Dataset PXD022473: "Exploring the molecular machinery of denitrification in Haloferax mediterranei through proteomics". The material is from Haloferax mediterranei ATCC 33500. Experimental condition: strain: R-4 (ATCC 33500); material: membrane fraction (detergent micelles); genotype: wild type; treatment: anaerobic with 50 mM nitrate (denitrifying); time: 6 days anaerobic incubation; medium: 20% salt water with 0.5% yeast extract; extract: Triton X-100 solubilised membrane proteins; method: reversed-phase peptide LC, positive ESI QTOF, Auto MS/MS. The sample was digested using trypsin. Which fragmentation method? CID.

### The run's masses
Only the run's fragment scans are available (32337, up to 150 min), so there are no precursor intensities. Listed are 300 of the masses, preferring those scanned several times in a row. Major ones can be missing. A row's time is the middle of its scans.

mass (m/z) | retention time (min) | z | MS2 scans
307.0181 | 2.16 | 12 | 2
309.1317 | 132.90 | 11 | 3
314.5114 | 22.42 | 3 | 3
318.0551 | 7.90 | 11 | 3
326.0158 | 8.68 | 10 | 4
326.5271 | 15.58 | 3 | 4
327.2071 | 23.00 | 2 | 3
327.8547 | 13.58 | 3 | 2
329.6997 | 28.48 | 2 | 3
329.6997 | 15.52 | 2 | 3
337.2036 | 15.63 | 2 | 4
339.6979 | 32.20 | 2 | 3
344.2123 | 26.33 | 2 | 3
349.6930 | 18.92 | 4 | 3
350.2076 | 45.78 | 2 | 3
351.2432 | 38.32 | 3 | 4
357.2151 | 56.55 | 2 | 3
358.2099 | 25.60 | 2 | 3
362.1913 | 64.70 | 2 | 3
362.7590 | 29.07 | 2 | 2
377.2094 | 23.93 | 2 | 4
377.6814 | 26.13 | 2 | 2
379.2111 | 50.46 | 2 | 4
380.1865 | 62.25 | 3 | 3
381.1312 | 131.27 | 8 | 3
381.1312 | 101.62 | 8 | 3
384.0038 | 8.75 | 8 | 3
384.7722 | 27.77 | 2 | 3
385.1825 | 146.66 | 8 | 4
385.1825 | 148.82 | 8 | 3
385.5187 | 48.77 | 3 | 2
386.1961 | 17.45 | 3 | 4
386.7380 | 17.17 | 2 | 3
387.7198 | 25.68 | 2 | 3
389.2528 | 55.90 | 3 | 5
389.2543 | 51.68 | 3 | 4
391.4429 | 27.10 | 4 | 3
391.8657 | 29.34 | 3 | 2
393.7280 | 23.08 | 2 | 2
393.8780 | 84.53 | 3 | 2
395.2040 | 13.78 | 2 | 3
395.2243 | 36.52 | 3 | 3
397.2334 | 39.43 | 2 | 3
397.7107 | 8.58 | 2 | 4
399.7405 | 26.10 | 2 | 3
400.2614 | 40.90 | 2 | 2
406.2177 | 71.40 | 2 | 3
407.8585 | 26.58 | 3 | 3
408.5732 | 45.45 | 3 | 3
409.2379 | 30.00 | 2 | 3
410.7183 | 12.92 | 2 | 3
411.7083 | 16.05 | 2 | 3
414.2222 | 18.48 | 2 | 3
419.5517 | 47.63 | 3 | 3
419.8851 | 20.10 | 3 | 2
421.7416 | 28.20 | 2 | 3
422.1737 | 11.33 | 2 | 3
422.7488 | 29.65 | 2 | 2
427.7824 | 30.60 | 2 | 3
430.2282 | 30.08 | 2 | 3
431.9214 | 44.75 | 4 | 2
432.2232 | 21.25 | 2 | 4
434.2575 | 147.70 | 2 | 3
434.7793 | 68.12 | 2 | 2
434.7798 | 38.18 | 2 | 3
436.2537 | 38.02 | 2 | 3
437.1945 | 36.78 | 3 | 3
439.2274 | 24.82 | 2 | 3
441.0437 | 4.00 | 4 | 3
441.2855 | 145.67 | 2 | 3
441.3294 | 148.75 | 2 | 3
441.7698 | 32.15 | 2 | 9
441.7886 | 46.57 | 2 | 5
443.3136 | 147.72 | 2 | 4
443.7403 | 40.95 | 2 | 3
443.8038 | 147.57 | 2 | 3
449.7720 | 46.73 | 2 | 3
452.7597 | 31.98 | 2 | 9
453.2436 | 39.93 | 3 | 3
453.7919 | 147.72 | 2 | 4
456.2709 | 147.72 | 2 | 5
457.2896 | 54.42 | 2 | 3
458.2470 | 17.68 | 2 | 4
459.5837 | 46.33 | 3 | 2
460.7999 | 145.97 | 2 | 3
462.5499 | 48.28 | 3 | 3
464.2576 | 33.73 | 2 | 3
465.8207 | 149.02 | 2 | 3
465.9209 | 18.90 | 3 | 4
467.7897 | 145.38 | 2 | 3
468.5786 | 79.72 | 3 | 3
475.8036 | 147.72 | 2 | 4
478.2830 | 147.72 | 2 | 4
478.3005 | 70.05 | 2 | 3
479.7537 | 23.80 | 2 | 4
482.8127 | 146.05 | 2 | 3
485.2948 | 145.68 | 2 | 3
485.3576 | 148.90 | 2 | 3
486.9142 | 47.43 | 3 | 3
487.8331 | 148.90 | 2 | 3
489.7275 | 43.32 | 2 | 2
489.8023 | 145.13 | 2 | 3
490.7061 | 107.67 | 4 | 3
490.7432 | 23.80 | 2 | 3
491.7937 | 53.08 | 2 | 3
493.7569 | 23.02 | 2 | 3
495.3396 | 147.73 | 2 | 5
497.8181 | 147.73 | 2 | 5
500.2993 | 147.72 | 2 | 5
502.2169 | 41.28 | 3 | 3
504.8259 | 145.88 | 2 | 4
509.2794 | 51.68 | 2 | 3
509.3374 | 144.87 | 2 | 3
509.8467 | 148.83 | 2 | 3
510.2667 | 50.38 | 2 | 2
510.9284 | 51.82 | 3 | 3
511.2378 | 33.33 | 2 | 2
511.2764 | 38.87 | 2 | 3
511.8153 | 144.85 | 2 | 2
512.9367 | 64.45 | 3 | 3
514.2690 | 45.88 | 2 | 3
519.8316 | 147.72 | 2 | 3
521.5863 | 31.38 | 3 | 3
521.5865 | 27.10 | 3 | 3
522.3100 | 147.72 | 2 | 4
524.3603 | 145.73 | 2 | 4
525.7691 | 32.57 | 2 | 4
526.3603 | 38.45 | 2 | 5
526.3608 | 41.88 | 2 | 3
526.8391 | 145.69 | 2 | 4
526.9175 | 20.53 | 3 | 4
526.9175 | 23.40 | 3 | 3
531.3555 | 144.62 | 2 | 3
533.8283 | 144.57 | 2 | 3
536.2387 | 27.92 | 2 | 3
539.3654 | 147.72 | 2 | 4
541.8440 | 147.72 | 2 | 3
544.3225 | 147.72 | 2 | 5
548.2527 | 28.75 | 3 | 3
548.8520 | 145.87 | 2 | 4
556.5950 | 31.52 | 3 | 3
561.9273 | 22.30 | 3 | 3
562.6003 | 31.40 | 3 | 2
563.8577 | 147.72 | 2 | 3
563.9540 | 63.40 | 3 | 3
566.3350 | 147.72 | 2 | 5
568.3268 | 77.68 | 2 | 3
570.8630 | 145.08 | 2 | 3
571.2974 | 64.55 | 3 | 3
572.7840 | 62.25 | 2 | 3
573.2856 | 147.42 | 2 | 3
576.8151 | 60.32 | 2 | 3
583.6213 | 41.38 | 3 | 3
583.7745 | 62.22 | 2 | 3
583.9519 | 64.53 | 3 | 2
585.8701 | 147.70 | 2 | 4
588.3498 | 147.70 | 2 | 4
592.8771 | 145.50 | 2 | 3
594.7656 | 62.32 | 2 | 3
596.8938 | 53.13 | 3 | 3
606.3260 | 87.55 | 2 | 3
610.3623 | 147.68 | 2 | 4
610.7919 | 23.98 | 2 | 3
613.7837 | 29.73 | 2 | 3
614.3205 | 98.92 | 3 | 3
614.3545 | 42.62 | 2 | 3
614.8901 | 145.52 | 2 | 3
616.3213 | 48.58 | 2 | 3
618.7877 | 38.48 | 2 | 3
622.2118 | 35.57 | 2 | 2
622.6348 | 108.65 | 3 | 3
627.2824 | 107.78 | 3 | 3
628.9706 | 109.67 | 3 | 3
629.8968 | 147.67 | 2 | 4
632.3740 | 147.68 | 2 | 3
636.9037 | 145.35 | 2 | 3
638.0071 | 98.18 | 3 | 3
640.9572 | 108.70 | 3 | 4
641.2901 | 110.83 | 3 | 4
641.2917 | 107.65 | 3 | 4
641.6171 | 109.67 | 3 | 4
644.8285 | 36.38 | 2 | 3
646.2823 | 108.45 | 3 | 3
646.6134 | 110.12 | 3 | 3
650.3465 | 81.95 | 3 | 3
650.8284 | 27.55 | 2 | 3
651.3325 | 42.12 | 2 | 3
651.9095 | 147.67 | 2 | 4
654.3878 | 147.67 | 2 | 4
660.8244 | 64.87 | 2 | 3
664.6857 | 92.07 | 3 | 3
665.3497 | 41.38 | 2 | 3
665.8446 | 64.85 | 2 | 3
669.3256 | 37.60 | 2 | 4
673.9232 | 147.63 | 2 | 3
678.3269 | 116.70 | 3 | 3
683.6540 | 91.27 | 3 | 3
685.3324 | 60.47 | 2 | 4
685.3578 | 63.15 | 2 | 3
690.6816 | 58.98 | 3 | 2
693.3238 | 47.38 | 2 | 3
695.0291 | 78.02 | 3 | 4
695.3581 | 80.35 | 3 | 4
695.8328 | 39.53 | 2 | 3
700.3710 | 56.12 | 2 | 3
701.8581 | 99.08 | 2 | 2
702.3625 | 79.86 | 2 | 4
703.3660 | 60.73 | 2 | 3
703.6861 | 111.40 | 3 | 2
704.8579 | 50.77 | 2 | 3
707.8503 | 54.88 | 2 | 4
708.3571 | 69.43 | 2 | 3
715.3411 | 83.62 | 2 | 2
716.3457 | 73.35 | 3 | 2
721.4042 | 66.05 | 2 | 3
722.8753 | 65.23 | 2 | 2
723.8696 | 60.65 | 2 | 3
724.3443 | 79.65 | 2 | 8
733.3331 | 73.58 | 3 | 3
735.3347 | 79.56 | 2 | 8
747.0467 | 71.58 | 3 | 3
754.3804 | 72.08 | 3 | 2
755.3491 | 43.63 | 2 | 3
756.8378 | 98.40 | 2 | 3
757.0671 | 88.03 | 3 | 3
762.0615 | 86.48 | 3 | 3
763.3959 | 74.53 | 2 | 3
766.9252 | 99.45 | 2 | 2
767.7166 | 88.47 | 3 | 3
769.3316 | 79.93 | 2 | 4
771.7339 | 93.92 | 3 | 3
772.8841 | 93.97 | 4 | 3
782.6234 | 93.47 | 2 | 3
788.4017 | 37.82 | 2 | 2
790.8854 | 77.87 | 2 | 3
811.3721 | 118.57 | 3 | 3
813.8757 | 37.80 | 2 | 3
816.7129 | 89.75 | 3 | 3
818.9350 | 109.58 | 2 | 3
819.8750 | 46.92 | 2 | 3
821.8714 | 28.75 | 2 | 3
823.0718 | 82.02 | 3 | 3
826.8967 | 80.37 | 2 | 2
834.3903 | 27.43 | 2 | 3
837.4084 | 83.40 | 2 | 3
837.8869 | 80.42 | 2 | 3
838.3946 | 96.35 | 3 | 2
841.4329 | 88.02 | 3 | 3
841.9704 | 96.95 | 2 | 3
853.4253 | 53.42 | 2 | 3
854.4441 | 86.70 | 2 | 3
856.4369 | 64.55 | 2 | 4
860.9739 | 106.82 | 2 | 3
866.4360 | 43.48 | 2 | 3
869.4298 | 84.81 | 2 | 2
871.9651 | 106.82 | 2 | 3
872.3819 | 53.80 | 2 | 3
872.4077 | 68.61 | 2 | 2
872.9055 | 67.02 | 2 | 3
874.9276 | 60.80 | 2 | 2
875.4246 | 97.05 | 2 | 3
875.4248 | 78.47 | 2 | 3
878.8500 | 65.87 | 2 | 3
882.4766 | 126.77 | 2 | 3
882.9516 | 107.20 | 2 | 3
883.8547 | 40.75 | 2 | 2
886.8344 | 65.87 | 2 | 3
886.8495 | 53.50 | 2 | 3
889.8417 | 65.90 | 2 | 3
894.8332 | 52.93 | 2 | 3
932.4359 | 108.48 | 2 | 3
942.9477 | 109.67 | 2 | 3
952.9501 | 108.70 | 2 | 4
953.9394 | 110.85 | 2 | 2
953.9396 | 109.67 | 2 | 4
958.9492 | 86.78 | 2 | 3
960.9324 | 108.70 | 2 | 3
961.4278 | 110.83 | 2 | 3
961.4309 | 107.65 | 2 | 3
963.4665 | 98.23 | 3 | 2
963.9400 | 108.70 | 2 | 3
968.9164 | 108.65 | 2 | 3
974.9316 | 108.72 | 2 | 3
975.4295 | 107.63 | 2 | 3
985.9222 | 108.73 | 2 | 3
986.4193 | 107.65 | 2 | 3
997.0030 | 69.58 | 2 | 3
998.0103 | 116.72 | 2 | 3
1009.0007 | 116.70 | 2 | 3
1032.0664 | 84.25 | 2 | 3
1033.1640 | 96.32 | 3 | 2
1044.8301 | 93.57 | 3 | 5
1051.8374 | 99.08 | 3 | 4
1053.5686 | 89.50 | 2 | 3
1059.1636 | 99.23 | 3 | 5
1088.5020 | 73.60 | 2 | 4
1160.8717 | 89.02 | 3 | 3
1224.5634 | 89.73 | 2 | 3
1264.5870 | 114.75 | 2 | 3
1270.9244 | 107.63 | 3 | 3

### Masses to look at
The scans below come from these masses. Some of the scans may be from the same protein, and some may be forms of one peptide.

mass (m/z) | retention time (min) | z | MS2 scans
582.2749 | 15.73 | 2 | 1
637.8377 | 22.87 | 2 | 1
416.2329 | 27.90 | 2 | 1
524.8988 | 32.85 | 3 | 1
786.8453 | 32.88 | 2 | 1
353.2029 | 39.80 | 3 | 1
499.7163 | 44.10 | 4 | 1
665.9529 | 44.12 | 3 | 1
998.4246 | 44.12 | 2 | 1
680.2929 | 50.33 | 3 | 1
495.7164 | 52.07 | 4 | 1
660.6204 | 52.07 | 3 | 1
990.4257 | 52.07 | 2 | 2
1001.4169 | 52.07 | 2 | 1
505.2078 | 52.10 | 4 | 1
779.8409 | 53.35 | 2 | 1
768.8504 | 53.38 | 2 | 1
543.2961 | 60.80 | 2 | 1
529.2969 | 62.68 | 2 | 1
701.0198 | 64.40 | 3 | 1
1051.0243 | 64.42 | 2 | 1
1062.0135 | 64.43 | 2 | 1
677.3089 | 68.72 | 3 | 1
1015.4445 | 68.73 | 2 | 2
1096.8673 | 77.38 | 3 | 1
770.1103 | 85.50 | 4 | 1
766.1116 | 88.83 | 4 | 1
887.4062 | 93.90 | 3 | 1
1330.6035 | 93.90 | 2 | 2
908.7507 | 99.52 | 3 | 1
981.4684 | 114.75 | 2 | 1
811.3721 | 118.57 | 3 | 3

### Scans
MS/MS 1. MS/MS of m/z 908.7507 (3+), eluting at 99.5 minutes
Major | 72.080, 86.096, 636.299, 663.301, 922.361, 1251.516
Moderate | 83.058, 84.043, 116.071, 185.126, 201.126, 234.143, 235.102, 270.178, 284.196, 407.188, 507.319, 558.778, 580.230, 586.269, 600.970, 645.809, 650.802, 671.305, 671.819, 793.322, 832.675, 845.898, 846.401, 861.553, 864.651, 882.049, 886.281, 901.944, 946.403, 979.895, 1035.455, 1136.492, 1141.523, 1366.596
Peaks accounted for: y(2) at 234.14, y(7) at 793.32, y(8) at 922.36, y(9) at 1035.46, y(10) at 1136.49, y(11) at 1251.52, b(9) at 946.40, b(17)++ at 901.94, y(15)-NH3++ at 845.90, b(11)-NH3++ at 586.27, b(12)-H2O++ at 636.30, b(13)-H2O++ at 671.82, int(AL) at 185.13, imm V at 72.08, imm E-H2O at 84.04, imm L/I at 86.10, y(15)-NH3++ isotope at 846.40
Peptide: QSSESALNEAK[Carbamyl]TALDTLEDVDDDSK (very weak, 35%)
From: Prefoldin subunit beta (pfdB, I3R287), if the peptide is right

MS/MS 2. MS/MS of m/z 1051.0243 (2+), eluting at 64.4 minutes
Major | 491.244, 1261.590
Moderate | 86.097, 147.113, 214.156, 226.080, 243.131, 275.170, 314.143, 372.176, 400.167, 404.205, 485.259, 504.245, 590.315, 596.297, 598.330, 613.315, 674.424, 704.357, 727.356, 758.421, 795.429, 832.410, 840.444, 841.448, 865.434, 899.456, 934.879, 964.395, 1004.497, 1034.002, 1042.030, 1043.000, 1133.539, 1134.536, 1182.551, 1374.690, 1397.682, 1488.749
Peaks accounted for: y(1) at 147.11, y(2) at 275.17, y(4) at 491.24, y(5) at 590.32, y(6) at 704.36, y(7) at 832.41, y(9) at 1004.50, y(10) at 1133.54, y(11) at 1261.59, y(12) at 1374.69, y(13) at 1488.75, y(15)++ at 865.43, b(2) at 243.13, b(3) at 372.18, b(4) at 485.26, b(5) at 613.32, b(6) at 727.36, b(7) at 840.44, b(12) at 1397.68, b(5)-NH3 at 596.30, precursor-H2O++ at 1042.03, int(AQN) at 314.14, imm L/I at 86.10, y(10) isotope at 1134.54
Peptide: LEELQNLQETAQNVSEQK (very strong, 99%)
From: Prefoldin subunit beta (pfdB, I3R287)

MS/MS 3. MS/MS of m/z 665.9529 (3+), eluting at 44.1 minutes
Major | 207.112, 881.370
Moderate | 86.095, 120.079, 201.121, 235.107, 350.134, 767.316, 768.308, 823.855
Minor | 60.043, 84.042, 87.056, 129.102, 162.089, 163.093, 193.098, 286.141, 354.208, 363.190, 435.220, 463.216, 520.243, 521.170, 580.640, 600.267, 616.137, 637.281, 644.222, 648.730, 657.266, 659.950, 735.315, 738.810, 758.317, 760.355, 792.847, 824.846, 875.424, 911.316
Peaks accounted for: y(3) at 363.19, y(6) at 760.36, y(11)++ at 657.27, y(12)++ at 738.81, y(13)++ at 767.32, y(14)++ at 823.86, y(15)++ at 881.37, b(2) at 235.11, b(3) at 350.13, b(4) at 463.22, b(5) at 520.24, y(1)-H2O at 129.10, y(13)-CH4SO++ at 735.32, y(13)-H2O++ at 758.32, a(1) at 60.04, a(2) at 207.11, a(4) at 435.22, precursor-H2O+++ at 659.95, int(DIG) at 286.14, imm L/I at 86.10, imm F at 120.08
Peptide: SFDIGYDGEDHHIM[Oxidation]SEK (strong, 90%)
From: Uncharacterized protein (HFX_5226, I3R9Z8)

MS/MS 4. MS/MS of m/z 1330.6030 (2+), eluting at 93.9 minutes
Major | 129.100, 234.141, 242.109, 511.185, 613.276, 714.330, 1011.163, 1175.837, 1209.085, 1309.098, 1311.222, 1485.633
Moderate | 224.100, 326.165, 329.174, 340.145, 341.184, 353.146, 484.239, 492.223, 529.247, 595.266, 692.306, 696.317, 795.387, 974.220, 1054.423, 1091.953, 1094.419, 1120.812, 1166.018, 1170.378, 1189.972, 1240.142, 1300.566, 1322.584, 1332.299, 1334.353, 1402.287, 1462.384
Peaks accounted for: y(2) at 234.14, y(13) at 1485.63, b(2) at 242.11, b(4) at 484.24, b(5) at 613.28, b(6) at 714.33, y(1)-H2O at 129.10, b(2)-H2O at 224.10, b(3)-H2O at 353.15, b(5)-H2O at 595.27, b(6)-H2O at 696.32, b(7)-H2O at 795.39
Peptide: [Carbamyl]-PTELETVQFSFSDVTGHEYTDSK (weak, 40%)
From: Uncharacterized protein (HFX_5226, I3R9Z8), if the peptide is right

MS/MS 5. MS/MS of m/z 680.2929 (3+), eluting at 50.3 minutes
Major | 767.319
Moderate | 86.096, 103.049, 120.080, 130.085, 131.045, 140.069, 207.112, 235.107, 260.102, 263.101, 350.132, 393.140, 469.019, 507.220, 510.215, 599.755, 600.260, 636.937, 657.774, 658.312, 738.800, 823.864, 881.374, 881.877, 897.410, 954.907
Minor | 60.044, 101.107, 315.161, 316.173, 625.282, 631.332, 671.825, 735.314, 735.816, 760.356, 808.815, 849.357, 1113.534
Relative to scan 3, this peptide measures about 43.02 Da heavier. Recurring here: scan 3's y(6), y(12)++, y(13)++, y(14)++ and y(15)++.
Peaks accounted for: y(4) at 510.22, y(6) at 760.36, y(7) at 897.41, y(10)++ at 599.76, y(12)++ at 738.80, y(13)++ at 767.32, y(14)++ at 823.86, y(15)++ at 881.37, y(16)++ at 954.91, y(16)+++ at 636.94, b(1) at 131.05, b(3) at 393.14, y(1)-NH3 at 130.09, y(13)-CH4SO++ at 735.31, b(2)-H2O at 260.10, a(1) at 103.05, int(FD-CO) at 235.11, int(FD) at 263.10, imm S at 60.04, imm L/I at 86.10, imm K at 101.11, imm F at 120.08, y(10)++ isotope at 600.26, y(13)-CH4SO++ isotope at 735.82, y(15)++ isotope at 881.88
Peptide: [Carbamyl]-SFDIGYDGEDHHIM[Oxidation]SEK (strong, 90%)
From: Uncharacterized protein (HFX_5226, I3R9Z8)

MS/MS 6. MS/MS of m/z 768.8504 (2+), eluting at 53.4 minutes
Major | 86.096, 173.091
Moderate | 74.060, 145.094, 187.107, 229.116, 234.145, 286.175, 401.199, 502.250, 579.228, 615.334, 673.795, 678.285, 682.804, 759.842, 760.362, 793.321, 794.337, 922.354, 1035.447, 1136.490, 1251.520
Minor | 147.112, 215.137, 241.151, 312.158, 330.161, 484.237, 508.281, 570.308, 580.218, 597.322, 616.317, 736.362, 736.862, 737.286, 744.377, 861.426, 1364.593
Peaks accounted for: y(1) at 147.11, y(2) at 234.15, y(5) at 579.23, y(6) at 678.29, y(7) at 793.32, y(8) at 922.35, y(9) at 1035.45, y(10) at 1136.49, y(11) at 1251.52, y(12) at 1364.59, y(12)++ at 682.80, b(2) at 173.09, b(3) at 286.18, b(4) at 401.20, b(5) at 502.25, b(6) at 615.33, b(7) at 744.38, y(12)-H2O++ at 673.80, b(5)-H2O at 484.24, b(6)-H2O at 597.32, a(1) at 74.06, precursor-H2O++ at 759.84, int(TL) at 215.14, int(LD) at 229.12, imm L/I at 86.10
Peptide: TALDTLEDVDDDSK (very strong, 99%)
From: Prefoldin subunit beta (pfdB, I3R287)

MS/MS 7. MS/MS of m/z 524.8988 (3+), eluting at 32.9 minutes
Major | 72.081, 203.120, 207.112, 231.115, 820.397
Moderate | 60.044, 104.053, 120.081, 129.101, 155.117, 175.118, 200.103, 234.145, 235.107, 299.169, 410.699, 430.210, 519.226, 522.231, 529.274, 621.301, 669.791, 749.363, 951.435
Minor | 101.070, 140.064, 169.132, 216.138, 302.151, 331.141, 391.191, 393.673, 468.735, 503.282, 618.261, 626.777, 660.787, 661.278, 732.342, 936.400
Peaks accounted for: y(2) at 234.15, y(8) at 936.40, y(9)++ at 519.23, y(12)++ at 669.79, b(2) at 235.11, y(1)-H2O at 129.10, y(12)-H2O++ at 660.79, a(1) at 60.04, a(2) at 207.11, imm V at 72.08, imm F at 120.08
Peptide: SFSDVTGHEYTDSK (moderate, 80%)
From: Uncharacterized protein (HFX_5226, I3R9Z8), if the peptide is right

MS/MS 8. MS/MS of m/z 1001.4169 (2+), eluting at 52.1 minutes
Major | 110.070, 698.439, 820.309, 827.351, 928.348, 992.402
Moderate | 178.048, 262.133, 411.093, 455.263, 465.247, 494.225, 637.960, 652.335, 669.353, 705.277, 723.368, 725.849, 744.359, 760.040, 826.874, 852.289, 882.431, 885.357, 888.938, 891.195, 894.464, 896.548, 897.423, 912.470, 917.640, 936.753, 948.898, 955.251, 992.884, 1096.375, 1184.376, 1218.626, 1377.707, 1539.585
Peaks accounted for: y(4) at 494.23, y(6) at 744.36, y(13) at 1539.59, b(7) at 820.31, b(16)++ at 928.35, precursor-H2O++ at 992.40, precursor-NH3++ at 992.88, imm H at 110.07
Peptide: SFDIGYDGEDHHIMSEK and a sodium ion in place of a proton (+21.982 Da), position not fixed by the fragments (weak, 40%)
From: Uncharacterized protein (HFX_5226, I3R9Z8), if the peptide is right

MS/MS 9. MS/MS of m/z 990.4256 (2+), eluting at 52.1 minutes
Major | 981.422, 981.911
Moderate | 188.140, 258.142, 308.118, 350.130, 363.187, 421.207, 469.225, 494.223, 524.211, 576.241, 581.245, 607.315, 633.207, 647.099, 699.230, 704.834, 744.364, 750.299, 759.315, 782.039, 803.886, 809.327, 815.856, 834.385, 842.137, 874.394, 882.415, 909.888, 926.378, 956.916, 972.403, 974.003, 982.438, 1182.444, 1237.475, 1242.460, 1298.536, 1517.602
Compared with scan 3, this peptide measures about 16.00 Da lighter. Recurring here: that scan's b(3) and y(3). Moved by the same mass, divided by the ion's charge: scan 3's y(6) to 744.36, y(13)++ to 759.32, y(14)++ to 815.86.
Peaks accounted for: y(3) at 363.19, y(4) at 494.22, y(5) at 607.32, y(6) at 744.36, y(13) at 1517.60, y(13)++ at 759.32, y(14)++ at 815.86, b(3) at 350.13, b(14)++ at 809.33, y(2)-H2O at 258.14, y(13)-H2O++ at 750.30, precursor-H2O++ at 981.42, precursor-NH3++ at 981.91
Peptide: SFDIGYDGEDHHIMSEK (strong, 90%)
From: Uncharacterized protein (HFX_5226, I3R9Z8)

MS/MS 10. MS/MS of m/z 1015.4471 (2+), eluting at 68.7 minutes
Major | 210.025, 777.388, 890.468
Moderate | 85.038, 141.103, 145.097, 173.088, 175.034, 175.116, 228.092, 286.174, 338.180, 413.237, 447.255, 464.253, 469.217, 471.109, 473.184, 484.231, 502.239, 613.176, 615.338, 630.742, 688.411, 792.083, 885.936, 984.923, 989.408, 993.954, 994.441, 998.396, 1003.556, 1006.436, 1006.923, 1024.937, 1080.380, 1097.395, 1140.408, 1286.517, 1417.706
Peaks accounted for: y(1) at 175.12, y(2) at 338.18, y(3) at 469.22, y(10) at 1286.52, b(2) at 173.09, b(3) at 286.17, b(5) at 502.24, b(6) at 615.34, b(5)-H2O at 484.23, a(2) at 145.10, precursor-H2O++ at 1006.44, precursor-NH3++ at 1006.92
Peptide: TALDTLEDVDDDSK[Carbamyl]MYR (weak, 40%)
From: Prefoldin subunit beta (pfdB, I3R287), if the peptide is right

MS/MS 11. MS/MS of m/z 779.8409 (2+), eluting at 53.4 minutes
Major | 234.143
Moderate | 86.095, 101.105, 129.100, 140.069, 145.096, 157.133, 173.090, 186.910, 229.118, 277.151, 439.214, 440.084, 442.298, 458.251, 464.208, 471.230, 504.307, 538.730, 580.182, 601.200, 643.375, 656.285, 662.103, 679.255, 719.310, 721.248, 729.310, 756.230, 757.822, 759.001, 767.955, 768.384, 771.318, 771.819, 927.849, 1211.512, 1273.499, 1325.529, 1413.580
Peaks accounted for: y(2) at 234.14, y(5) at 601.20, y(11) at 1273.50, y(13)++ at 729.31, b(2) at 173.09, b(12) at 1325.53, y(1)-H2O at 129.10, a(2) at 145.10, precursor-NH3++ at 771.32, imm L/I at 86.10, imm K at 101.11, precursor-NH3++ isotope at 771.82
Peptide: TALDTLEDVDDDSK with a sodium ion in place of a proton (+21.982 Da) (unlocalised) (weak, 40%)
From: Prefoldin subunit beta (pfdB, I3R287), if the peptide is right

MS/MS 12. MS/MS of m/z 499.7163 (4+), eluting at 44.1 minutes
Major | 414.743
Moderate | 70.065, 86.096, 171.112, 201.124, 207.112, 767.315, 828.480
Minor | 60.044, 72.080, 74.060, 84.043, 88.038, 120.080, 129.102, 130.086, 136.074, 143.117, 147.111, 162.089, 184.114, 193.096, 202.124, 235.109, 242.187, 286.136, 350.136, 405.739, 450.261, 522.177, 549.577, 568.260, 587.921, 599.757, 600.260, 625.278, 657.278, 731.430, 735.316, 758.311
The same neutral mass as scan 3, at another charge and at about the same time. Shared peaks include scan 3's b(2), b(3), y(11)++ and y(13)++.
Peaks accounted for: y(1) at 147.11, y(1)++ at 74.06, y(10)++ at 599.76, y(11)++ at 657.28, y(13)++ at 767.32, y(14)+++ at 549.58, y(15)+++ at 587.92, b(2) at 235.11, b(3) at 350.14, y(1)-H2O at 129.10, y(1)-NH3 at 130.09, y(11)-CH4SO++ at 625.28, y(13)-CH4SO++ at 735.32, y(13)-H2O++ at 758.31, a(1) at 60.04, a(2) at 207.11, imm L/I at 86.10, imm D at 88.04, imm F at 120.08, imm Y at 136.07, y(10)++ isotope at 600.26
Peptide: SFDIGYDGEDHHIM[Oxidation]SEK (strong, 90%)
From: Uncharacterized protein (HFX_5226, I3R9Z8)

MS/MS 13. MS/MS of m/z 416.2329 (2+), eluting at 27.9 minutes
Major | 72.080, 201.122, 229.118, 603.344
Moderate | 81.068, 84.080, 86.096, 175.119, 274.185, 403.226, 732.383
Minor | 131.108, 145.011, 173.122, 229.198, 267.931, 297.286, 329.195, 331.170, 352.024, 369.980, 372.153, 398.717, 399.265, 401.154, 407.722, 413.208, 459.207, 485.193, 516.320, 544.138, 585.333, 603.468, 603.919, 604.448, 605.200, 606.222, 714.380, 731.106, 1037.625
Peaks accounted for: y(1) at 175.12, y(2) at 274.19, y(3) at 403.23, y(4) at 516.32, y(5) at 603.34, y(6) at 732.38, b(2) at 229.12, y(5)-H2O at 585.33, y(6)-H2O at 714.38, a(2) at 201.12, precursor-NH3++ at 407.72, int(ESLE) at 459.21, imm V at 72.08, imm L/I at 86.10
Peptide: VESLEVR (very strong, 99%)
From: Prefoldin subunit beta (pfdB, I3R287)

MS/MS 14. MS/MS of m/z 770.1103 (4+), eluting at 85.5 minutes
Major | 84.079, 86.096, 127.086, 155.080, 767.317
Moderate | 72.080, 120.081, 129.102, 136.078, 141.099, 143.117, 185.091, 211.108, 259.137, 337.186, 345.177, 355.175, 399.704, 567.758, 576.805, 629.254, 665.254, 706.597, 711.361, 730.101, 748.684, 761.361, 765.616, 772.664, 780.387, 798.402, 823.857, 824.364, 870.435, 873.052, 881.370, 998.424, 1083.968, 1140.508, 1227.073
Peaks accounted for: y(13)++ at 767.32, y(14)++ at 823.86, y(15)++ at 881.37, y(17)++ at 998.42, y(18)++ at 1083.97, y(19)++ at 1140.51, b(2) at 155.08, b(9) at 798.40, y(1)-H2O at 129.10, y(3)-H2O at 345.18, b(4)-H2O at 337.19, b(9)-H2O at 780.39, b(12)-NH3++ at 576.81, a(2) at 127.09, precursor-H2O++++ at 765.62, int(K[Carbamyl]S) at 259.14, imm V at 72.08, imm K-NH3 at 84.08, imm L/I at 86.10, imm F at 120.08, imm Y at 136.08, y(14)++ isotope at 824.36
Peptide: GPVTAAETAIK[Carbamyl]SFDIGYDGEDHHIM[Oxidation]SEK (weak, 40%)
From: Uncharacterized protein (HFX_5226, I3R9Z8), if the peptide is right

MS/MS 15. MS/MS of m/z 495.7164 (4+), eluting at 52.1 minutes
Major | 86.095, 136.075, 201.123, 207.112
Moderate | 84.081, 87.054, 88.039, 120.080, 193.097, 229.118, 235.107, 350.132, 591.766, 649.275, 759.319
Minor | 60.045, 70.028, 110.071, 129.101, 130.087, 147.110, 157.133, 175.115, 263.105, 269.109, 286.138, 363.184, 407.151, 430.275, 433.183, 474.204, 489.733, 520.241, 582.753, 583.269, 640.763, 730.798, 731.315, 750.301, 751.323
Same neutral mass as scan 9, in a different charge state and at about the same time. The peaks in common include scan 9's b(3), y(3) and y(13)++.
Peaks accounted for: y(1) at 147.11, y(3) at 363.18, y(10)++ at 591.77, y(11)++ at 649.28, y(11)+++ at 433.18, y(12)++ at 730.80, y(13)++ at 759.32, b(2) at 235.11, b(3) at 350.13, b(5) at 520.24, y(1)-H2O at 129.10, y(1)-NH3 at 130.09, y(8)-H2O++ at 489.73, y(10)-H2O++ at 582.75, y(11)-NH3++ at 640.76, y(13)-H2O++ at 750.30, a(1) at 60.05, a(2) at 207.11, int(DI-CO) at 201.12, int(DI) at 229.12, int(DIG) at 286.14, imm K-NH3 at 84.08, imm L/I at 86.10, imm D at 88.04, imm H at 110.07, imm F at 120.08, imm Y at 136.08
Peptide: SFDIGYDGEDHHIMSEK (very strong, 99%)
From: Uncharacterized protein (HFX_5226, I3R9Z8)

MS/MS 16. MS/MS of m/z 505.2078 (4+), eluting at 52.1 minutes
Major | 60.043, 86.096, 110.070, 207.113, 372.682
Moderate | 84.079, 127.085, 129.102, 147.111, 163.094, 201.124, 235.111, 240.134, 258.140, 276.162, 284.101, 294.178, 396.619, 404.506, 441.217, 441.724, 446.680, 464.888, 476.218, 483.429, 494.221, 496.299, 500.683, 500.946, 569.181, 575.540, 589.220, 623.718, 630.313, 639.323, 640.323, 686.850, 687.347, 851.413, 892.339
Peaks accounted for: y(1) at 147.11, y(4) at 494.22, y(6)++ at 372.68, y(7)++ at 441.22, y(15)++ at 892.34, y(1)-H2O at 129.10, y(2)-H2O at 258.14, y(4)-H2O at 476.22, a(1) at 60.04, a(2) at 207.11, precursor-NH3++++ at 500.95, imm K-NH3 at 84.08, imm L/I at 86.10, imm H at 110.07
Peptide: SFDIGYDGEDHHIMSEK + a potassium ion in place of a proton (+37.956 Da) (site open) (weak, 40%)
From: Uncharacterized protein (HFX_5226, I3R9Z8), if the peptide is right

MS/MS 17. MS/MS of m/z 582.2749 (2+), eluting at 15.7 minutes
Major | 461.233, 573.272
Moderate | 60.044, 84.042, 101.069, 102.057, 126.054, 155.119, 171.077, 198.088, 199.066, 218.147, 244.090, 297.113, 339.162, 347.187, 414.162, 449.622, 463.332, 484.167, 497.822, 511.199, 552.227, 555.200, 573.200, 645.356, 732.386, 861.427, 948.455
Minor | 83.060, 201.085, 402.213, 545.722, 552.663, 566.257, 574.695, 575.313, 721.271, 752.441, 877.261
Peaks accounted for: y(2) at 218.15, y(3) at 347.19, y(4) at 461.23, y(6) at 645.36, y(7) at 732.39, y(8) at 861.43, y(9) at 948.46, b(2)-H2O at 198.09, b(4)-H2O at 414.16, a(1) at 101.07, precursor-H2O++ at 573.27, int(EA) at 201.09, int(NE) at 244.09, imm S at 60.04
Peptide: QSSESALNEAK (strong, 90%)
From: Prefoldin subunit beta (pfdB, I3R287)

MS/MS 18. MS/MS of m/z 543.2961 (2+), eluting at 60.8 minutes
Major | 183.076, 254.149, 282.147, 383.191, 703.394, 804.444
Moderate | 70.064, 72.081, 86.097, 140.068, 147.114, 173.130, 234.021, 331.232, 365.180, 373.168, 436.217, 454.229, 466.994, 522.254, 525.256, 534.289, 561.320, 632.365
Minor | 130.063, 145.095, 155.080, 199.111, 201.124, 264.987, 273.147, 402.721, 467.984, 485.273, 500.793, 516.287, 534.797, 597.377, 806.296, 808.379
Peaks accounted for: y(1) at 147.11, y(3) at 331.23, y(5) at 561.32, y(6) at 632.37, y(7) at 703.39, y(8) at 804.44, y(8)++ at 402.72, y(10)++ at 500.79, b(2) at 183.08, b(3) at 282.15, b(4) at 383.19, b(5) at 454.23, b(6) at 525.26, b(4)-H2O at 365.18, b(5)-H2O at 436.22, b(9)-H2O at 808.38, a(2) at 155.08, a(3) at 254.15, precursor-H2O++ at 534.29, int(VT-CO) at 173.13, int(VT) at 201.12, int(TAAE) at 373.17, imm P at 70.06, imm V at 72.08, imm L/I at 86.10
Peptide: [Formyl]-GPVTAAETAIK (strong, 90%)
From: Uncharacterized protein (HFX_5226, I3R9Z8)

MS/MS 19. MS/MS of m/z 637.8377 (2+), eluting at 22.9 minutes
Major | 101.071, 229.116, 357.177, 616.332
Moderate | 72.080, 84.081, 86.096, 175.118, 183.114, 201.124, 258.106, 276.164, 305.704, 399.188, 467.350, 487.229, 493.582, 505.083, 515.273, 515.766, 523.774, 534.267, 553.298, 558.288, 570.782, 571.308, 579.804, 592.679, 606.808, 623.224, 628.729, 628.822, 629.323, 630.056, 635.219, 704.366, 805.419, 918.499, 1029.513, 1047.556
Peaks accounted for: y(1) at 175.12, y(2) at 276.16, y(5) at 704.37, y(6) at 805.42, y(7) at 918.50, y(8)++ at 523.77, b(2) at 229.12, b(3) at 357.18, b(5) at 571.31, y(8)-NH3 at 1029.51, y(8)-NH3++ at 515.27, b(5)-H2O at 553.30, a(2) at 201.12, precursor-H2O++ at 628.82, precursor-NH3++ at 629.32, int(EQ) at 258.11, imm V at 72.08, imm L/I at 86.10, imm Q at 101.07
Peptide: VEQLTK[Carbamyl]QETR (moderate, 80%)
From: Prefoldin subunit beta (pfdB, I3R287), if the peptide is right

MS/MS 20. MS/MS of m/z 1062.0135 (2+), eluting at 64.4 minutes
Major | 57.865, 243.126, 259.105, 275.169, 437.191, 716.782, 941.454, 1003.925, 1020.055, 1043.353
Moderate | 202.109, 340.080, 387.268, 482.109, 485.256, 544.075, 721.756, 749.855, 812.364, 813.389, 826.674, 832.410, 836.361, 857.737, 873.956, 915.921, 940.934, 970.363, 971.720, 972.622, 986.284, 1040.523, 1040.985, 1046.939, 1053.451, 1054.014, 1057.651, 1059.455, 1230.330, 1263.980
Peaks accounted for: none
Peptide: none found

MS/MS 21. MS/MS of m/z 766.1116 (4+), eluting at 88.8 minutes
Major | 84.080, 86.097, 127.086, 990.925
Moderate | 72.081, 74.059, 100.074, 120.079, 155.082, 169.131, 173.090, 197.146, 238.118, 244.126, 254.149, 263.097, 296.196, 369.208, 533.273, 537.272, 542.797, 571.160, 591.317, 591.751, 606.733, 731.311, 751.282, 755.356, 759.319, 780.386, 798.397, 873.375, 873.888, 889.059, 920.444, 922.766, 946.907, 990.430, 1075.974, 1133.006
Peaks accounted for: y(1)++ at 74.06, y(13)++ at 759.32, y(15)++ at 873.38, y(16)++ at 946.91, y(17)++ at 990.43, y(18)++ at 1075.97, y(19)+++ at 755.36, b(2) at 155.08, b(3) at 254.15, b(9) at 798.40, y(3)-H2O++ at 173.09, b(9)-H2O at 780.39, b(11)-NH3++ at 533.27, a(2) at 127.09, imm V at 72.08, imm K-NH3 at 84.08, imm L/I at 86.10, imm F at 120.08, y(17)++ isotope at 990.93
Peptide: GPVTAAETAIK[Carbamyl]SFDIGYDGEDHHIMSEK (weak, 40%)
From: Uncharacterized protein (HFX_5226, I3R9Z8), if the peptide is right

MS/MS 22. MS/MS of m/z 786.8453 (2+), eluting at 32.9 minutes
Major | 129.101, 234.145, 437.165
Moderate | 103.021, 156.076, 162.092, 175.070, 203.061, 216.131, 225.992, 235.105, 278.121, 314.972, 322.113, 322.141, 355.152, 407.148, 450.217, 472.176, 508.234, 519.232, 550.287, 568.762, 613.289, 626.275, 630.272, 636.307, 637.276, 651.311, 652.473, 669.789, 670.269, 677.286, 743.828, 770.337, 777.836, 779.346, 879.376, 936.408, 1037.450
Peaks accounted for: y(2) at 234.15, y(4) at 450.22, y(5) at 613.29, y(7) at 879.38, y(8) at 936.41, y(9) at 1037.45, y(9)++ at 519.23, y(10)++ at 568.76, y(11)++ at 626.28, y(12)++ at 669.79, b(2) at 235.11, b(3) at 322.14, b(4) at 437.17, b(6) at 637.28, b(12)++ at 670.27, y(1)-H2O at 129.10, y(2)-H2O at 216.13, precursor-H2O++ at 777.84
Peptide: SFSDVTGHEYTDSK (very strong, 99%)
From: Uncharacterized protein (HFX_5226, I3R9Z8)

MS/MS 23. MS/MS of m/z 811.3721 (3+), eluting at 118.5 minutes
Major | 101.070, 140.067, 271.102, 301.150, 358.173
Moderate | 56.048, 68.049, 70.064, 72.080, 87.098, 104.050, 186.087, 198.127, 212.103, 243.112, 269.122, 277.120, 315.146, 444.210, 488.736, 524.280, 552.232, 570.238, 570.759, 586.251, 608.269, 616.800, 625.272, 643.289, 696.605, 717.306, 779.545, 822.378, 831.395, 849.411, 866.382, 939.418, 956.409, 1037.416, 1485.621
Peaks accounted for: y(4) at 301.15, y(5) at 358.17, y(8) at 643.29, y(12) at 956.41, b(2) at 277.12, y(3)-H2O at 186.09, b(6)-NH3 at 717.31, int(GPG) at 212.10, int(GPGG) at 269.12, imm P at 70.06, imm Q at 101.07, imm M at 104.05
Peptide: FESLQEELQQMLQGGAGPMGPGGA (weak, 60%)
From: Prefoldin subunit beta (pfdB, I3R287), if the peptide is right

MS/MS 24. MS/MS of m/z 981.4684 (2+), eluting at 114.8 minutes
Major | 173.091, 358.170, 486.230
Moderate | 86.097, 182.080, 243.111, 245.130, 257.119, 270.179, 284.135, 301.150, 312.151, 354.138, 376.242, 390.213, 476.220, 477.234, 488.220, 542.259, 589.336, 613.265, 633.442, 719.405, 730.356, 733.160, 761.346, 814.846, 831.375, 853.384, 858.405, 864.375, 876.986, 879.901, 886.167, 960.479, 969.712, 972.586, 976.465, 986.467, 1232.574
Peaks accounted for: y(2) at 173.09, y(4) at 301.15, y(5) at 358.17, y(6) at 486.23, y(8) at 730.36, y(9) at 858.41, y(10) at 986.47, b(4) at 477.23, b(8) at 976.47, b(10) at 1232.57, int(ML) at 245.13, imm L/I at 86.10
Peptide: FESLQEELQQMLQGGAGP (strong, 90%)
From: Prefoldin subunit beta (pfdB, I3R287)

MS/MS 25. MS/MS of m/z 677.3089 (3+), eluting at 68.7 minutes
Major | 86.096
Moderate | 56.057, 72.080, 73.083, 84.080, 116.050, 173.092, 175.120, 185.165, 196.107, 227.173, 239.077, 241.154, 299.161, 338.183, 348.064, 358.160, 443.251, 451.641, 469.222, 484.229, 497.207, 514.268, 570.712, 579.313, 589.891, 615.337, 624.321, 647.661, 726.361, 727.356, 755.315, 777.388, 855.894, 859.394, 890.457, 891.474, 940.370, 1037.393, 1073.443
Peaks accounted for: y(1) at 175.12, y(2) at 338.18, y(3) at 469.22, y(5) at 727.36, b(2) at 173.09, b(6) at 615.34, b(8) at 859.39, y(7)-NH3 at 940.37, b(7)-H2O at 726.36, int(LED) at 358.16, int(LDTL) at 443.25, imm V at 72.08, imm L/I at 86.10
Peptide: TALDTLEDVDDDSK[Carbamyl]MYR (weak, 40%)
From: Prefoldin subunit beta (pfdB, I3R287), if the peptide is right

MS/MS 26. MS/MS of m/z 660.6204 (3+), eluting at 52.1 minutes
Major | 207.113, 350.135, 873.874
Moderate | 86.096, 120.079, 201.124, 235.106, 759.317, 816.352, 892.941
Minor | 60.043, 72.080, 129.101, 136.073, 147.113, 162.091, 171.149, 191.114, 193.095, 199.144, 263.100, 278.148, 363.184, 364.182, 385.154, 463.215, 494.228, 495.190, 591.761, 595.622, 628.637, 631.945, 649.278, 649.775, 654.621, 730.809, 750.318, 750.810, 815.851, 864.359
Same neutral mass as scan 9, at another charge and at about the same time. Recurring here: that scan's b(3), y(3), y(4), y(13)++ and y(14)++.
Peaks accounted for: y(1) at 147.11, y(3) at 363.18, y(4) at 494.23, y(10)++ at 591.76, y(11)++ at 649.28, y(12)++ at 730.81, y(13)++ at 759.32, y(14)++ at 815.85, b(2) at 235.11, b(3) at 350.14, b(4) at 463.22, y(1)-H2O at 129.10, y(6)-NH3++ at 364.18, y(13)-H2O++ at 750.32, y(13)-NH3++ at 750.81, y(15)-H2O++ at 864.36, a(2) at 207.11, precursor-H2O+++ at 654.62, int(FD) at 263.10, imm L/I at 86.10, imm F at 120.08, imm Y at 136.07, y(11)++ isotope at 649.78
Peptide: SFDIGYDGEDHHIMSEK (very strong, 99%)
From: Uncharacterized protein (HFX_5226, I3R9Z8)

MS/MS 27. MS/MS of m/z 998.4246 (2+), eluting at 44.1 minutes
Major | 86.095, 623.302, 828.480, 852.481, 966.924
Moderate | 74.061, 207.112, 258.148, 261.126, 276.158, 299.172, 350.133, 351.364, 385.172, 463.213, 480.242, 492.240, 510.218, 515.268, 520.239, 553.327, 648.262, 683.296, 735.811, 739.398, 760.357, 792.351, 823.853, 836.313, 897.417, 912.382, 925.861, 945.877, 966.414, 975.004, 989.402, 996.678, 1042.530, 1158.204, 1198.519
Same neutral mass as scan 3, in a different charge state and at about the same time. The peaks in common include that scan's b(3), b(4), b(5), y(6) and y(14)++.
Peaks accounted for: y(2) at 276.16, y(4) at 510.22, y(5) at 623.30, y(6) at 760.36, y(7) at 897.42, y(10) at 1198.52, y(14)++ at 823.85, b(3) at 350.13, b(4) at 463.21, b(5) at 520.24, b(6) at 683.30, y(2)-H2O at 258.15, y(11)-H2O++ at 648.26, y(16)-H2O++ at 945.88, a(2) at 207.11, a(5) at 492.24, precursor-CH4SO++ at 966.41, precursor-H2O++ at 989.40, int(IM[Oxidation]) at 261.13, imm L/I at 86.10
Peptide: SFDIGYDGEDHHIM[Oxidation]SEK (very strong, 99%)
From: Uncharacterized protein (HFX_5226, I3R9Z8)

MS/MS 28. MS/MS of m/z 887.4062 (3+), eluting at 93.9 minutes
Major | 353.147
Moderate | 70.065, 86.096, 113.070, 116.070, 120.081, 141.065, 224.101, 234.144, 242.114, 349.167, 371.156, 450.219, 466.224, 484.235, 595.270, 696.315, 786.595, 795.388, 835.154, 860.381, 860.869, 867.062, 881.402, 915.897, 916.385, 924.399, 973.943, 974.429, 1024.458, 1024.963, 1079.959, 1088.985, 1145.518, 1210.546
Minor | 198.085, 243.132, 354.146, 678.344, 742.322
Peaks accounted for: y(2) at 234.14, y(3) at 349.17, y(4) at 450.22, y(6) at 742.32, y(15)++ at 860.38, y(16)++ at 924.40, y(17)++ at 973.94, y(19)++ at 1088.99, y(20)++ at 1145.52, b(1) at 141.07, b(2) at 242.11, b(3) at 371.16, b(4) at 484.24, b(18)++ at 1024.46, y(16)-NH3++ at 915.90, b(2)-H2O at 224.10, b(3)-H2O at 353.15, b(4)-H2O at 466.22, b(5)-H2O at 595.27, b(6)-H2O at 696.32, b(7)-H2O at 795.39, a(1) at 113.07, precursor-H2O+++ at 881.40, int(EL) at 243.13, imm P at 70.07, imm L/I at 86.10, imm F at 120.08, b(18)++ isotope at 1024.96
Peptide: [Carbamyl]-PTELETVQFSFSDVTGHEYTDSK (strong, 85%)
From: Uncharacterized protein (HFX_5226, I3R9Z8)

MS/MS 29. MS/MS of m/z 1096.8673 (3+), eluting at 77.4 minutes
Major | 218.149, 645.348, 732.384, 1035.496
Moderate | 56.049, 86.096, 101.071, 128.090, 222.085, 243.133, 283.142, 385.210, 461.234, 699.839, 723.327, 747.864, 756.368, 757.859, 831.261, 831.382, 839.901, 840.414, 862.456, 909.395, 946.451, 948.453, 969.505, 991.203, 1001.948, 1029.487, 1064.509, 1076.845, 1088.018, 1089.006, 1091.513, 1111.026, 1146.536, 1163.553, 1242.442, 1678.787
Peaks accounted for: y(2) at 218.15, y(4) at 461.23, y(6) at 645.35, y(7) at 732.38, y(9) at 948.45, y(10) at 1035.50, y(11) at 1163.55, y(15) at 1678.79, y(15)++ at 839.90, y(17)++ at 946.45, b(2) at 243.13, y(11)-NH3 at 1146.54, y(15)-NH3++ at 831.38, y(20)-NH3++ at 1088.02, imm L/I at 86.10, imm Q at 101.07
Peptide: LEELQNLQETAQNVSEQK[Carbamyl]QSSESALNEAK (very weak, 35%)
From: Prefoldin subunit beta (pfdB, I3R287), if the peptide is right

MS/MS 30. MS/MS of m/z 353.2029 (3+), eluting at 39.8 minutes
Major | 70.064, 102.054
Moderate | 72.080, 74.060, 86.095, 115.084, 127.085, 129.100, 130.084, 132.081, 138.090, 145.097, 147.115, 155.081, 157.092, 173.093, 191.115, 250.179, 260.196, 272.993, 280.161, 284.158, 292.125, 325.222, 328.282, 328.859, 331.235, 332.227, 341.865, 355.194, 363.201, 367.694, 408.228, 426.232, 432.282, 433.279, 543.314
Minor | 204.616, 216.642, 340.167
Compared with scan 18, this peptide measures about 27.99 Da lighter. The peaks in common include that scan's y(1) and y(3). Shifted by that mass: that scan's b(2) to 155.08, b(4) to 355.19, b(5) to 426.23.
Peaks accounted for: y(1) at 147.12, y(1)++ at 74.06, y(2) at 260.20, y(3) at 331.24, y(4) at 432.28, y(4)++ at 216.64, b(2) at 155.08, b(4) at 355.19, b(5) at 426.23, y(1)-NH3 at 130.08, y(5)-H2O at 543.31, b(5)-H2O at 408.23, a(2) at 127.09, int(TA-CO) at 145.10, int(TA) at 173.09, imm P at 70.06, imm V at 72.08, imm L/I at 86.10, imm E at 102.05
Peptide: GPVTAAETAIK (very strong, 99%)
From: Uncharacterized protein (HFX_5226, I3R9Z8)

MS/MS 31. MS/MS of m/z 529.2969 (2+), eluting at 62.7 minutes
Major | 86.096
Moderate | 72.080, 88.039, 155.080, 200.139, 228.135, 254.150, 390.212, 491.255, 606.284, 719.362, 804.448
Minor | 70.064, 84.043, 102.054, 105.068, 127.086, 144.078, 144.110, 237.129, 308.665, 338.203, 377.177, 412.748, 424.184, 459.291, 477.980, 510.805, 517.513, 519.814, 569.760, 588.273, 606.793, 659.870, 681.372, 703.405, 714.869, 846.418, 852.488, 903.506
Compared with scan 18, this peptide measures about 28.00 Da lighter. Shared peaks include that scan's y(7) and y(8). Shifted by that mass: that scan's b(2) to 155.08, b(3) to 254.15.
Peaks accounted for: y(7) at 703.41, y(8) at 804.45, y(9) at 903.51, b(2) at 155.08, b(3) at 254.15, a(2) at 127.09, imm P at 70.06, imm V at 72.08, imm E-H2O at 84.04, imm L/I at 86.10, imm E at 102.05
Peptide: GPVTAAETAIK (strong, 90%)
From: Uncharacterized protein (HFX_5226, I3R9Z8)

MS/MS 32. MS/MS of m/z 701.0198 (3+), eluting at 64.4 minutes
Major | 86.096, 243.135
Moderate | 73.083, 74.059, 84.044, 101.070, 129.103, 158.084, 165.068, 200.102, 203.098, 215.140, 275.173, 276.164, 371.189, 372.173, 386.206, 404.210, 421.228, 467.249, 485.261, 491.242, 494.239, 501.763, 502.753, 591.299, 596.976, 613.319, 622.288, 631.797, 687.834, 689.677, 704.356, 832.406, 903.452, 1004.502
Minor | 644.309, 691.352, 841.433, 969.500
Same neutral mass as scan 2, at another charge and at about the same time. The peaks in common include that scan's b(3), b(4), b(5), y(2), y(4), y(6), y(7) and y(9).
Peaks accounted for: y(1)++ at 74.06, y(2) at 275.17, y(3) at 404.21, y(4) at 491.24, y(6) at 704.36, y(7) at 832.41, y(8) at 903.45, y(9) at 1004.50, y(9)++ at 502.75, y(12)++ at 687.83, b(2) at 243.14, b(3) at 372.17, b(4) at 485.26, b(5) at 613.32, y(1)-H2O at 129.10, y(3)-H2O at 386.21, y(9)-NH3++ at 494.24, y(11)-H2O++ at 622.29, b(4)-H2O at 467.25, a(2) at 215.14, int(AQ) at 200.10, int(ELQ) at 371.19, imm E-H2O at 84.04, imm L/I at 86.10, imm Q at 101.07
Peptide: LEELQNLQETAQNVSEQK (very strong, 99%)
From: Prefoldin subunit beta (pfdB, I3R287)

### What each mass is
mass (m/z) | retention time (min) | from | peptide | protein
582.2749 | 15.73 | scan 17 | QSSESALNEAK | pfdB
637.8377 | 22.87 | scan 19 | VEQLTK[Carbamyl]QETR (uncertain) | pfdB, if the peptide is right
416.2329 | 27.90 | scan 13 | VESLEVR | pfdB
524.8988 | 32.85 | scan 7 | SFSDVTGHEYTDSK (uncertain) | Uncharacterized protein (I3R9Z8), if the peptide is right
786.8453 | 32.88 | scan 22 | SFSDVTGHEYTDSK | Uncharacterized protein (I3R9Z8)
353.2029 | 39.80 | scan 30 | GPVTAAETAIK | Uncharacterized protein (I3R9Z8)
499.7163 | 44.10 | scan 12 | SFDIGYDGEDHHIM[Oxidation]SEK | Uncharacterized protein (I3R9Z8)
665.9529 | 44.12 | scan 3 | SFDIGYDGEDHHIM[Oxidation]SEK | Uncharacterized protein (I3R9Z8)
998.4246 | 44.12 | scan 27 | SFDIGYDGEDHHIM[Oxidation]SEK | Uncharacterized protein (I3R9Z8)
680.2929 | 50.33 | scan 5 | [Carbamyl]-SFDIGYDGEDHHIM[Oxidation]SEK | Uncharacterized protein (I3R9Z8)
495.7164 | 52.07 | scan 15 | SFDIGYDGEDHHIMSEK | Uncharacterized protein (I3R9Z8)
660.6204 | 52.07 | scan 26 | SFDIGYDGEDHHIMSEK | Uncharacterized protein (I3R9Z8)
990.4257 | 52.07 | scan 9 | SFDIGYDGEDHHIMSEK | Uncharacterized protein (I3R9Z8)
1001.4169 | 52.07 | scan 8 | SFDIGYDGEDHHIMSEK with a sodium ion in place of a proton (+21.982 Da); the site is not settled (only a guess) | Uncharacterized protein (I3R9Z8), if the peptide is right
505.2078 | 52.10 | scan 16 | SFDIGYDGEDHHIMSEK plus a potassium ion in place of a proton (+37.956 Da), site not determined (only a guess) | Uncharacterized protein (I3R9Z8), if the peptide is right
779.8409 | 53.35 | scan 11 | TALDTLEDVDDDSK, carrying a sodium ion in place of a proton (+21.982 Da) at an undetermined site (only a guess) | pfdB, if the peptide is right
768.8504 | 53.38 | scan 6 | TALDTLEDVDDDSK | pfdB
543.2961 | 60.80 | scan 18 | [Formyl]-GPVTAAETAIK | Uncharacterized protein (I3R9Z8)
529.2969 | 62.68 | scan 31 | GPVTAAETAIK | Uncharacterized protein (I3R9Z8)
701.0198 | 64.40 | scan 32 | LEELQNLQETAQNVSEQK | pfdB
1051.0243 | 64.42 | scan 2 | LEELQNLQETAQNVSEQK | pfdB
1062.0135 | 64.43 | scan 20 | no label | -
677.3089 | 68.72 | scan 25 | TALDTLEDVDDDSK[Carbamyl]MYR (only a guess) | pfdB, if the peptide is right
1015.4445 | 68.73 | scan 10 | TALDTLEDVDDDSK[Carbamyl]MYR (only a guess) | pfdB, if the peptide is right
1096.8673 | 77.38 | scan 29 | LEELQNLQETAQNVSEQK[Carbamyl]QSSESALNEAK (only a guess) | pfdB, if the peptide is right
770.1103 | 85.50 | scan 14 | GPVTAAETAIK[Carbamyl]SFDIGYDGEDHHIM[Oxidation]SEK (only a guess) | Uncharacterized protein (I3R9Z8), if the peptide is right
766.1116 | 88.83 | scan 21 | GPVTAAETAIK[Carbamyl]SFDIGYDGEDHHIMSEK (only a guess) | Uncharacterized protein (I3R9Z8), if the peptide is right
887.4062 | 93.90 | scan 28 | [Carbamyl]-PTELETVQFSFSDVTGHEYTDSK | Uncharacterized protein (I3R9Z8)
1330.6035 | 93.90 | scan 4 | [Carbamyl]-PTELETVQFSFSDVTGHEYTDSK (only a guess) | Uncharacterized protein (I3R9Z8), if the peptide is right
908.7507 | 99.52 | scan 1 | QSSESALNEAK[Carbamyl]TALDTLEDVDDDSK (only a guess) | pfdB, if the peptide is right
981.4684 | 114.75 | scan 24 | FESLQEELQQMLQGGAGP | pfdB
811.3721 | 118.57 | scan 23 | FESLQEELQQMLQGGAGPMGPGGA (uncertain) | pfdB, if the peptide is right

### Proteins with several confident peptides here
- Scans 2, 6, 13, 17, 24 and 32: 5 peptides of Prefoldin subunit beta (pfdB, I3R287). These scans cover residues 13-55, 80-86 and 101-118 of its 124 residues. Scans 1, 10, 11, 19, 23, 25 and 29 may belong here too.
- Scans 3, 5, 9, 12, 15, 18, 22, 26, 27, 28, 30 and 31: 4 peptides of Uncharacterized protein (HFX_5226, I3R9Z8). These scans cover residues 2-24 and 30-57 of its 101 residues. Scans 4, 7, 8, 14, 16 and 21 may belong here too.